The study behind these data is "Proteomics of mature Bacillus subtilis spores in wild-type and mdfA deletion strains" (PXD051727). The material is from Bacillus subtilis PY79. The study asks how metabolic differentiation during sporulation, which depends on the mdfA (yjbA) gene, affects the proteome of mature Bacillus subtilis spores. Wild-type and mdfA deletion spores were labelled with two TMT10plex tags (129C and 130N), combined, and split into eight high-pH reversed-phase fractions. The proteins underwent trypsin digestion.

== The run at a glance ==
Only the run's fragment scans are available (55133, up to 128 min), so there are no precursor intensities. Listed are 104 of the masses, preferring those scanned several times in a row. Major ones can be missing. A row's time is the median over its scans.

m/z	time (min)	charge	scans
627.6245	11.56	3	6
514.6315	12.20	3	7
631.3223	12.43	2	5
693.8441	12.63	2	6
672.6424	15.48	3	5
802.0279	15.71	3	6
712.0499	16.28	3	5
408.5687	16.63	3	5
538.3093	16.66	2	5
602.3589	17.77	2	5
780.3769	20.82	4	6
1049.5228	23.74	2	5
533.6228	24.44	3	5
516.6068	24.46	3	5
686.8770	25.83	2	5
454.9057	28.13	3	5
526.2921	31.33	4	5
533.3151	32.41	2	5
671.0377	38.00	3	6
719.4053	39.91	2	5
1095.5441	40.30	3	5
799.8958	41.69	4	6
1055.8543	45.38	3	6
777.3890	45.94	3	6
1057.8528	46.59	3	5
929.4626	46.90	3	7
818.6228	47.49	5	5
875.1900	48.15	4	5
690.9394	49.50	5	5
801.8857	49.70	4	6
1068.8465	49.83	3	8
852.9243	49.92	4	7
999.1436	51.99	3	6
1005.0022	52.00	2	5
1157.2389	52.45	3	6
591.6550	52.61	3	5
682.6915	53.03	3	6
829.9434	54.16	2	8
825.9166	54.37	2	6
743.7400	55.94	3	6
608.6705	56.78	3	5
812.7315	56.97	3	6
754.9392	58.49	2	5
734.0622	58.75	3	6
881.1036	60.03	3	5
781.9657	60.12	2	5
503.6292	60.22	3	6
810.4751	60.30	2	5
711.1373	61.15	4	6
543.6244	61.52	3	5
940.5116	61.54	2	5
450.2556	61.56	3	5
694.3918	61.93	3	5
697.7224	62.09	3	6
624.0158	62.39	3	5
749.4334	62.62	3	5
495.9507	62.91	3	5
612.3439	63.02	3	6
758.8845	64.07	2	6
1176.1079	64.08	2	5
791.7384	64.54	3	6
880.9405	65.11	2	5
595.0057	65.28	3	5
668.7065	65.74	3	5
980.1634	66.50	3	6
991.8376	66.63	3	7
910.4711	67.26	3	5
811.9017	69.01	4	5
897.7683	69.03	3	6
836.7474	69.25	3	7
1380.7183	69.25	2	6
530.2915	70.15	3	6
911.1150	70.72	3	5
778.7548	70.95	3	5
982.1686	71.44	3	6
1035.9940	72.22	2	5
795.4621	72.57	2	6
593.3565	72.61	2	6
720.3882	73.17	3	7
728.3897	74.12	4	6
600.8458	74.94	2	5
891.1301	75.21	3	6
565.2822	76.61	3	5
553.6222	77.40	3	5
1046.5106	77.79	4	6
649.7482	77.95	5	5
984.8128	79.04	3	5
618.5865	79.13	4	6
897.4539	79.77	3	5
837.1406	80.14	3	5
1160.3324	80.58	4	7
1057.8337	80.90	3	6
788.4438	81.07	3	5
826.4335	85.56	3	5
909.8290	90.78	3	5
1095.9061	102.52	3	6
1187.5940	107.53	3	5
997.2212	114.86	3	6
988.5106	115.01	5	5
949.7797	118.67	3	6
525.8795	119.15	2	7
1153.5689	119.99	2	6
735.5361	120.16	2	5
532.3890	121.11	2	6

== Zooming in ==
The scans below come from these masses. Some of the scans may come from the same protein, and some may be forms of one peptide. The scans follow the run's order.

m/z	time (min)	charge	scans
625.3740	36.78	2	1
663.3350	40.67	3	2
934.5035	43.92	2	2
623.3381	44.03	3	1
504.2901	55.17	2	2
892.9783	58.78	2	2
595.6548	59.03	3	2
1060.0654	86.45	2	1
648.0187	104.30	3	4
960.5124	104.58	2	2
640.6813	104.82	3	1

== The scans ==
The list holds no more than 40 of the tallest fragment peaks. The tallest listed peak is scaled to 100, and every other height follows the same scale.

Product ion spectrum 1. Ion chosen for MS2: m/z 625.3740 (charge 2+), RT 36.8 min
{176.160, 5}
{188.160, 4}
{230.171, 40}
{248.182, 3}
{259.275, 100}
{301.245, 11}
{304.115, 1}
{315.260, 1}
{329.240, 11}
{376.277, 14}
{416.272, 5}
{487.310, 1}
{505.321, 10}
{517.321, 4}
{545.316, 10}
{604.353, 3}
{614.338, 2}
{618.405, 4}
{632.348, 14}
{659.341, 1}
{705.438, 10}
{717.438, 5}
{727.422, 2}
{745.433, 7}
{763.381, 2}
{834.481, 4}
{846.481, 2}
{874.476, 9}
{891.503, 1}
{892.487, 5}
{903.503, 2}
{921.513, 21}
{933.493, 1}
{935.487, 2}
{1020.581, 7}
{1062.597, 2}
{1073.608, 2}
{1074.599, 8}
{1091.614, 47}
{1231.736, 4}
Peptide: (tmt)-VSESIEK(tmt)
ID confidence: 0.99
Source protein: Acetoin:2,6-dichlorophenolindophenol oxidoreductase subunit alpha (acoA, O31404)
Assignments: tag ion (230.171), a1 (301.245), internal SES (304.115), b1 (329.240), y1 (376.277), b2 (416.272), y2-18 (487.310), y2 (505.321), a3 (517.321), b3 (545.316), a4 (604.353), b4-18 (614.338), y3 (618.405), b4 (632.348), y4 (705.438), a5 (717.438), b5-18 (727.422), b5 (745.433), y5 (834.481), a6 (846.481), b6 (874.476), y6-18 (903.503), y6 (921.513)

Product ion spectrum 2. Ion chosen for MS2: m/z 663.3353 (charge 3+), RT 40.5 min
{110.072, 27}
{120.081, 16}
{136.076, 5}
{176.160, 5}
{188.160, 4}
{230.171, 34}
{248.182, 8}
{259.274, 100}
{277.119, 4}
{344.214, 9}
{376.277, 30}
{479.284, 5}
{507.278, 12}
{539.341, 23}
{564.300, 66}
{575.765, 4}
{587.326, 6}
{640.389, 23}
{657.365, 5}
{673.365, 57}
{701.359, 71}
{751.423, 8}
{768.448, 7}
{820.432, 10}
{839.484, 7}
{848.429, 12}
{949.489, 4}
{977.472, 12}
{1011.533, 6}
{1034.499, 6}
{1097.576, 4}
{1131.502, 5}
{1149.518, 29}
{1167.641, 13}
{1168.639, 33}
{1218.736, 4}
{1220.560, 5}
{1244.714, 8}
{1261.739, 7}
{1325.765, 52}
Peptide: (tmt)-NYGHFEGDAQTYK(tmt)
ID confidence: 0.99
Source protein: Acetoin:2,6-dichlorophenolindophenol oxidoreductase subunit alpha (acoA, O31404)
Assignments: H immonium (110.072), F immonium (120.081), Y immonium (136.076), tag ion (230.171), internal FE (277.119), b1 (344.214), y1 (376.277), a2 (479.284), b2 (507.278), y2 (539.341), b3 (564.300), y3 (640.389), a4 (673.365), b4 (701.359), y4-17 (751.423), y4 (768.448), a5 (820.432), y5 (839.484), b5 (848.429), b6 (977.472), y7 (1011.533), b7 (1034.499), b8-18 (1131.502), b8 (1149.518), b9 (1220.560)

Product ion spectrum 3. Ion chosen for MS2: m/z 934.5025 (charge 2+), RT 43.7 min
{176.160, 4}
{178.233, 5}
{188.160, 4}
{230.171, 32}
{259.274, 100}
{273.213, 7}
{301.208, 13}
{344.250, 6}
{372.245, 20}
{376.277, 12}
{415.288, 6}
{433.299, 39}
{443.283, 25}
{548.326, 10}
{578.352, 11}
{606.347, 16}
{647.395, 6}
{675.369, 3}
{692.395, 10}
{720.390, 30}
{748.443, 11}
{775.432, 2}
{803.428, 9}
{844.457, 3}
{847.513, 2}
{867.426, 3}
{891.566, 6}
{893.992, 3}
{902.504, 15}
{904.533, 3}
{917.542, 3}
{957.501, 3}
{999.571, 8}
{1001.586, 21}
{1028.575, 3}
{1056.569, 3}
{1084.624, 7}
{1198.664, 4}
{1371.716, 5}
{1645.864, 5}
Peptide: (tmt)-AAAYNM(ox)PGVTVDGK(tmt)
ID confidence: 0.99
Source protein: Acetoin:2,6-dichlorophenolindophenol oxidoreductase subunit alpha (acoA, O31404)
Assignments: tag ion (230.171), a1 (273.213), b1 (301.208), a2 (344.250), b2 (372.245), y1 (376.277), a3 (415.288), y2 (433.299), b3 (443.283), y3 (548.326), a4 (578.352), b4 (606.347), y4 (647.395), a5 (692.395), b5 (720.390), y5 (748.443), b6-64 (803.428), y6 (847.513), b6 (867.426), parent-64^2 (902.504), y7 (904.533), b8-64 (957.501), y8 (1001.586), b9-64 (1056.569), y9-64 (1084.624), y10-64 (1198.664), b12-64 (1371.716)

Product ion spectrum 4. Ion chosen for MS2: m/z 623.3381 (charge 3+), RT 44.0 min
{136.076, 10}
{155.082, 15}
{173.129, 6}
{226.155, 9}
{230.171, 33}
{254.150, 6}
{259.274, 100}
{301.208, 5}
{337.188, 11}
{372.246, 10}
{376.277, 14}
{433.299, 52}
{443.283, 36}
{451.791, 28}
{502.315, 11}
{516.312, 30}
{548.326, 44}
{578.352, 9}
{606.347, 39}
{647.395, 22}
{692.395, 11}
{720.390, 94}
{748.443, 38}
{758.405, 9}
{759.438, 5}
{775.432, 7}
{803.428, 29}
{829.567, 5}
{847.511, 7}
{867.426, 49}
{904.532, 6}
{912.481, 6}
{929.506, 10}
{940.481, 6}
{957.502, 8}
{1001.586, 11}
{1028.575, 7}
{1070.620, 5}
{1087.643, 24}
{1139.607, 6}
The same neutral mass as scan 3, at another charge and at about the same time. Recurring here: scan 3's y1, y2, y3, y4, y5, y6, y7 and y8.
Peptide: (tmt)-AAAYNM(ox)PGVTVDGK(tmt)
ID confidence: 0.99
Source protein: Acetoin:2,6-dichlorophenolindophenol oxidoreductase subunit alpha (acoA, O31404)
Assignments: Y immonium (136.076), internal PG (155.082), tag ion (230.171), internal PGV (254.150), b1 (301.208), b2 (372.246), y1 (376.277), y2 (433.299), b3 (443.283), y3 (548.326), a4 (578.352), b4 (606.347), y4 (647.395), a5 (692.395), b5 (720.390), y5 (748.443), b6-64 (803.428), y6 (847.511), b6 (867.426), y7 (904.532), b8-64 (957.502), y8 (1001.586)

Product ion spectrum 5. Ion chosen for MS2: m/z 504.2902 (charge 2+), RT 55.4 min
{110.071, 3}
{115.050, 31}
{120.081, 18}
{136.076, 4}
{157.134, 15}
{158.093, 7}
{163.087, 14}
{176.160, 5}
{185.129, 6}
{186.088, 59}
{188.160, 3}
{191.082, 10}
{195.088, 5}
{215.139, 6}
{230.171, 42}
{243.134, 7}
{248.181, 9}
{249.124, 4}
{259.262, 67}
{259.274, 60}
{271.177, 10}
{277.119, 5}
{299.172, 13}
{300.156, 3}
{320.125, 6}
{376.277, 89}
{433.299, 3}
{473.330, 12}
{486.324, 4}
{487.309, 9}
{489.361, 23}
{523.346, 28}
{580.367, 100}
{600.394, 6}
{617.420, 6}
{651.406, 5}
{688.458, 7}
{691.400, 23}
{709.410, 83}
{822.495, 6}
Peptide: DAIQGFK(tmt)
ID confidence: 0.90
Source protein: Acetoin:2,6-dichlorophenolindophenol oxidoreductase subunit alpha (acoA, O31404)
Assignments: F immonium (120.081), tag ion (230.171), internal IQG (299.172), b3 (300.156), y1 (376.277), y2 (523.346), y3 (580.367), y4-17 (691.400)

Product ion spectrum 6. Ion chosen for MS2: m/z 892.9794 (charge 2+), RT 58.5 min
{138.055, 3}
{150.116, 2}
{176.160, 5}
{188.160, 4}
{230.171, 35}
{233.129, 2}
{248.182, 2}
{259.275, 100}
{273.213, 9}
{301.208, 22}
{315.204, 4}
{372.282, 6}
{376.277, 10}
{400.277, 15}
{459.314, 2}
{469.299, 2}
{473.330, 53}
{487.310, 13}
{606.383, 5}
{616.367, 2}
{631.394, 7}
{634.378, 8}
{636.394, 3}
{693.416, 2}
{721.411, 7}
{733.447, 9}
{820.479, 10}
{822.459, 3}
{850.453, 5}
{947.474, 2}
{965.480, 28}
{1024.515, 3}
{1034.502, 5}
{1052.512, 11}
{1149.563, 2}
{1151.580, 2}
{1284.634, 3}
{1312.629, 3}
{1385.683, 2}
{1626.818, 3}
Peptide: (tmt)-AVSFSEDSPYPK(tmt)
ID confidence: 0.99
Source protein: Acetoin:2,6-dichlorophenolindophenol oxidoreductase subunit alpha (acoA, O31404)
Assignments: tag ion (230.171), a1 (273.213), b1 (301.208), a2 (372.282), y1 (376.277), b2 (400.277), a3 (459.314), b3-18 (469.299), y2 (473.330), b3 (487.310), a4 (606.383), b4-18 (616.367), b4 (634.378), y3 (636.394), a5 (693.416), b5 (721.411), y4 (733.447), y5 (820.479), a6 (822.459), b6 (850.453), b7-18 (947.474), b7 (965.480), a8 (1024.515), b8-18 (1034.502), b8 (1052.512), b9 (1149.563), y8 (1151.580), a10 (1284.634), b10 (1312.629), y10 (1385.683)

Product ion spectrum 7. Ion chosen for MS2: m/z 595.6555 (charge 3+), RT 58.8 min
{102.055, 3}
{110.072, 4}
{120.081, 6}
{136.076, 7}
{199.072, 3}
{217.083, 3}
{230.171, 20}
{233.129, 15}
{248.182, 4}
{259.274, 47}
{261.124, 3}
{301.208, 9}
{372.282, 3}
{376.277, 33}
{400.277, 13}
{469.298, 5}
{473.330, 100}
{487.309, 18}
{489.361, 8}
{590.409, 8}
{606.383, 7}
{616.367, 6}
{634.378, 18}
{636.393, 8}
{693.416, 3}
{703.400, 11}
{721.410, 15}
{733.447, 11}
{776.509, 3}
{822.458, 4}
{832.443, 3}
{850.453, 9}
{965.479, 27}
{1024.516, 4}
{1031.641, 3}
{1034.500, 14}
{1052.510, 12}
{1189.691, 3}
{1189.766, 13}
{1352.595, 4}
The same neutral mass as scan 6, at another charge and at about the same time. Recurring here: that scan's b5, b6, b7, b8, y1, y2, y3 and y4.
Peptide: (tmt)-AVSFSEDSPYPK(tmt)
ID confidence: 0.99
Source protein: Acetoin:2,6-dichlorophenolindophenol oxidoreductase subunit alpha (acoA, O31404)
Assignments: E immonium (102.055), F immonium (120.081), Y immonium (136.076), internal SE-18 (199.072), internal SE (217.083), tag ion (230.171), internal PY-28 (233.129), internal PY (261.124), b1 (301.208), a2 (372.282), y1 (376.277), b2 (400.277), b3-18 (469.298), y2 (473.330), b3 (487.309), a4 (606.383), b4-18 (616.367), b4 (634.378), y3 (636.393), a5 (693.416), b5-18 (703.400), b5 (721.410), y4 (733.447), a6 (822.458), b6-18 (832.443), b6 (850.453), b7 (965.479), a8 (1024.516), b8-18 (1034.500), b8 (1052.510)

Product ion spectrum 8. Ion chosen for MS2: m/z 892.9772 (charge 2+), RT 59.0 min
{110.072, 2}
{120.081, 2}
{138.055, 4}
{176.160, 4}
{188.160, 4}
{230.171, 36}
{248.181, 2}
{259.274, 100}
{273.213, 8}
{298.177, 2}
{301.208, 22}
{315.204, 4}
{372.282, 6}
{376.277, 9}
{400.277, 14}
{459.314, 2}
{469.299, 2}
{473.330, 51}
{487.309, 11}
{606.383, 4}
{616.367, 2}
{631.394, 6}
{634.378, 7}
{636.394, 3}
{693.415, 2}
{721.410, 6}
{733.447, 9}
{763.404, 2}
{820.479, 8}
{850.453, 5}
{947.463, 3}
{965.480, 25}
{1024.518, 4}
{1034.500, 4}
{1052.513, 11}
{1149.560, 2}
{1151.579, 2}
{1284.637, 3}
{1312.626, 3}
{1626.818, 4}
The same precursor as scan 6. Recurring here: that scan's b9, b10, y1, y2, y3, y4, y5 and y8.
Peptide: (tmt)-AVSFSEDSPYPK(tmt)
ID confidence: 0.99
Source protein: Acetoin:2,6-dichlorophenolindophenol oxidoreductase subunit alpha (acoA, O31404)
Assignments: F immonium (120.081), tag ion (230.171), a1 (273.213), b1 (301.208), a2 (372.282), y1 (376.277), b2 (400.277), a3 (459.314), b3-18 (469.299), y2 (473.330), b3 (487.309), a4 (606.383), b4-18 (616.367), b4 (634.378), y3 (636.394), a5 (693.415), b5 (721.410), y4 (733.447), y5 (820.479), b6 (850.453), b7-18 (947.463), b7 (965.480), a8 (1024.518), b8-18 (1034.500), b8 (1052.513), b9 (1149.560), y8 (1151.579), a10 (1284.637), b10 (1312.626)

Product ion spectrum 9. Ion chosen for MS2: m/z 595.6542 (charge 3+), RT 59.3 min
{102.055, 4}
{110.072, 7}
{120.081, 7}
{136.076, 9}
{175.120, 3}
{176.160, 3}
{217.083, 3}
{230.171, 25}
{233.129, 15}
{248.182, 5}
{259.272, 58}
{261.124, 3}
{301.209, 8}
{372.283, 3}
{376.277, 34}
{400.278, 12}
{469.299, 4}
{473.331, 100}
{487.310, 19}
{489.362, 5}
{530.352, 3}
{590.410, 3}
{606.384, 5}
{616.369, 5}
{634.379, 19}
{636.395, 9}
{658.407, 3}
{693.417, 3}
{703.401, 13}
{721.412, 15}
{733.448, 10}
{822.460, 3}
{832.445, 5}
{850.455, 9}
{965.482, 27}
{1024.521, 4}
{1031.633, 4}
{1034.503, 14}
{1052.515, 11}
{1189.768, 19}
The same neutral mass as scan 8, at another charge and at about the same time. The peaks in common include scan 8's b5, b6, b7, b8, y1, y2, y3 and y4.
Peptide: (tmt)-AVSFSEDSPYPK(tmt)
ID confidence: 0.99
Source protein: Acetoin:2,6-dichlorophenolindophenol oxidoreductase subunit alpha (acoA, O31404)
Assignments: E immonium (102.055), F immonium (120.081), Y immonium (136.076), internal SE (217.083), tag ion (230.171), internal PY-28 (233.129), internal PY (261.124), b1 (301.209), a2 (372.283), y1 (376.277), b2 (400.278), b3-18 (469.299), y2 (473.331), b3 (487.310), a4 (606.384), b4-18 (616.369), b4 (634.379), y3 (636.395), a5 (693.417), b5-18 (703.401), b5 (721.412), y4 (733.448), a6 (822.460), b6-18 (832.445), b6 (850.455), b7 (965.482), a8 (1024.521), b8-18 (1034.503), b8 (1052.515)

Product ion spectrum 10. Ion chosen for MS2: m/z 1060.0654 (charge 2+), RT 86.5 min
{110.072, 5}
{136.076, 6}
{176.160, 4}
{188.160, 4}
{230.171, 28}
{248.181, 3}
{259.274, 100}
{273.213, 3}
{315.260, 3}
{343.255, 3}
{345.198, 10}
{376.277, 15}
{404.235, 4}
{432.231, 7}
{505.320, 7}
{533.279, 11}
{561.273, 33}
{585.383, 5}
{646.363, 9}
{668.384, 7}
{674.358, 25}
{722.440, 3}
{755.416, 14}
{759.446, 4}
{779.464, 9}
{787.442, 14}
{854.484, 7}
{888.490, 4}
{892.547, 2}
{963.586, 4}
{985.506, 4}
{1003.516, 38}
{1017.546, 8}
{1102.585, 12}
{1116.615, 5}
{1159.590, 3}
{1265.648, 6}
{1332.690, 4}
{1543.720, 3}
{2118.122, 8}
Peptide: (tmt)-DSELLTDVYVSYEK(tmt)
ID confidence: 0.99
Source protein: Acetoin:2,6-dichlorophenolindophenol oxidoreductase subunit alpha (acoA, O31404)
Assignments: Y immonium (136.076), tag ion (230.171), b1 (345.198), y1 (376.277), a2 (404.235), b2 (432.231), y2 (505.320), a3 (533.279), b3 (561.273), a4 (646.363), y3 (668.384), b4 (674.358), y4 (755.416), a5 (759.446), b5 (787.442), y5 (854.484), b6 (888.490), b7-18 (985.506), b7 (1003.516), y6 (1017.546), b8 (1102.585), y7 (1116.615), b9 (1265.648), y9 (1332.690)

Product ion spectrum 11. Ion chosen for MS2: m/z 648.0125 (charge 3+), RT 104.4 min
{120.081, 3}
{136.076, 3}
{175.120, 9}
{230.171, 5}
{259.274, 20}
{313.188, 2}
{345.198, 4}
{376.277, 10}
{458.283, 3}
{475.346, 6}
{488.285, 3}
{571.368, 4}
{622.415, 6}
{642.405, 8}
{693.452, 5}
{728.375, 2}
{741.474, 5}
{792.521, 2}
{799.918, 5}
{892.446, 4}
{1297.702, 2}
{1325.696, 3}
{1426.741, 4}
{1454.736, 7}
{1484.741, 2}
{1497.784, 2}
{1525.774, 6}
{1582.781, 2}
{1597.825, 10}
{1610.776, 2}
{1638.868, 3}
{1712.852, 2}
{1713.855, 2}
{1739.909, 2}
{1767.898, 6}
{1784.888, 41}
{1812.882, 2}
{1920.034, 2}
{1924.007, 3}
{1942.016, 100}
Peptide: (tmt)-DILAVYQAAEEAIER and a sodium ion in place of a proton (+21.982 Da), position not fixed by the fragments
ID confidence: 0.90
Source protein: Acetoin:2,6-dichlorophenolindophenol oxidoreductase subunit alpha (acoA, O31404)
Assignments: Y immonium (136.076), y1 (175.120), tag ion (230.171), b1 (345.198), b2 (458.283), y4 (488.285), b3 (571.368), b4 (642.405), b5 (741.474), a10 (1297.702), b10 (1325.696), a11 (1426.741), b11 (1454.736), y13 (1484.741), a12 (1497.784), b12 (1525.774), y14 (1597.825), b13 (1638.868), a14 (1739.909), b14 (1767.898), parent (1942.016)

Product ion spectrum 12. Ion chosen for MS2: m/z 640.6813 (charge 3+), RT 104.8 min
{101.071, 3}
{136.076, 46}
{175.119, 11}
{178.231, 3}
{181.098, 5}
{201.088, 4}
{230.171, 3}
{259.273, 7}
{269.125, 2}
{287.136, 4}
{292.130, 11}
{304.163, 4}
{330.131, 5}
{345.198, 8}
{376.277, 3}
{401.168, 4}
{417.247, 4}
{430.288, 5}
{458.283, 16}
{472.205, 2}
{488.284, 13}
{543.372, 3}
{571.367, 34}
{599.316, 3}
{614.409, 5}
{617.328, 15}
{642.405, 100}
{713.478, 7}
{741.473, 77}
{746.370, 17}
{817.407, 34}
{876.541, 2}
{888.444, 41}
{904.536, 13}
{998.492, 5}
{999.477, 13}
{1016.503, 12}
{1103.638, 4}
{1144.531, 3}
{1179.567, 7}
Against scan 11, this peptide measures about 21.99 Da lighter. Recurring here: that scan's b1, b2, b3, b4, b5, y1 and y4.
Peptide: (tmt)-DILAVYQAAEEAIER
ID confidence: 0.99
Source protein: Acetoin:2,6-dichlorophenolindophenol oxidoreductase subunit alpha (acoA, O31404)
Assignments: Q immonium (101.071), Y immonium (136.076), y1 (175.119), internal AE (201.088), tag ion (230.171), y2-17 (287.136), internal YQ (292.130), y2 (304.163), internal AEE (330.131), b1 (345.198), internal AAEE (401.168), y3 (417.247), a2 (430.288), b2 (458.283), y4 (488.284), a3 (543.372), b3 (571.367), y5-18 (599.316), a4 (614.409), y5 (617.328), b4 (642.405), a5 (713.478), b5 (741.473), y6 (746.370), y7 (817.407), a6 (876.541), y8 (888.444), b6 (904.536), y9-18 (998.492), y9-17 (999.477), y9 (1016.503), b8 (1103.638), y10 (1179.567)

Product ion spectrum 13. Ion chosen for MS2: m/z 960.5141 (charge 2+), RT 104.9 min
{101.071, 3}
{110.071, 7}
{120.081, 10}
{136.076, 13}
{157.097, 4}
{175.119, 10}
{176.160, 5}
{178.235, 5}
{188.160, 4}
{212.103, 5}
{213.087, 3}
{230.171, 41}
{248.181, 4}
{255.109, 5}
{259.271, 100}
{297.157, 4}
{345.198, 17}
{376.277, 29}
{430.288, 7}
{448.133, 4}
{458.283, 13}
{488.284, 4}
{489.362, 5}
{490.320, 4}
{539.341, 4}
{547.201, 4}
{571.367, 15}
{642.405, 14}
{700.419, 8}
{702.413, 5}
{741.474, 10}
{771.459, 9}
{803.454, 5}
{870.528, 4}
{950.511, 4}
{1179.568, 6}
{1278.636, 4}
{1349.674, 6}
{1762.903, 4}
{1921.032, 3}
Same neutral mass as scan 12, at another charge and at about the same time. Recurring here: scan 12's b1, b2, b3, b4, b5, y1, y4 and y10.
Peptide: (tmt)-DILAVYQAAEEAIER
ID confidence: 0.99
Source protein: Acetoin:2,6-dichlorophenolindophenol oxidoreductase subunit alpha (acoA, O31404)
Assignments: Q immonium (101.071), Y immonium (136.076), y1 (175.119), tag ion (230.171), b1 (345.198), a2 (430.288), b2 (458.283), y4 (488.284), b3 (571.367), b4 (642.405), b5 (741.474), y10 (1179.568), y11 (1278.636), y12 (1349.674)

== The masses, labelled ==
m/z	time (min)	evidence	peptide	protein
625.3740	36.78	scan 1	(tmt)-VSESIEK(tmt)	acoA
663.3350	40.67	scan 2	(tmt)-NYGHFEGDAQTYK(tmt)	acoA
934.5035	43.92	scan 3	(tmt)-AAAYNM(ox)PGVTVDGK(tmt)	acoA
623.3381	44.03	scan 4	(tmt)-AAAYNM(ox)PGVTVDGK(tmt)	acoA
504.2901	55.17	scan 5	DAIQGFK(tmt)	acoA
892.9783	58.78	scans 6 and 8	(tmt)-AVSFSEDSPYPK(tmt)	acoA
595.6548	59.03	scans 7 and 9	(tmt)-AVSFSEDSPYPK(tmt)	acoA
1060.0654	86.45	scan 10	(tmt)-DSELLTDVYVSYEK(tmt)	acoA
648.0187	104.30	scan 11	(tmt)-DILAVYQAAEEAIER and a sodium ion in place of a proton (+21.982 Da), position not fixed by the fragments	acoA
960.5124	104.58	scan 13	(tmt)-DILAVYQAAEEAIER	acoA
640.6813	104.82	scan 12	(tmt)-DILAVYQAAEEAIER	acoA

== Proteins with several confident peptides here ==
- Scans 1, 2, 3, 4, 5, 6, 7, 8, 9, 10, 11, 12 and 13: 7 peptides of Acetoin:2,6-dichlorophenolindophenol oxidoreductase subunit alpha (acoA, O31404). These scans cover residues 203-231, 248-260, 273-279 and 298-330 of its 333 residues.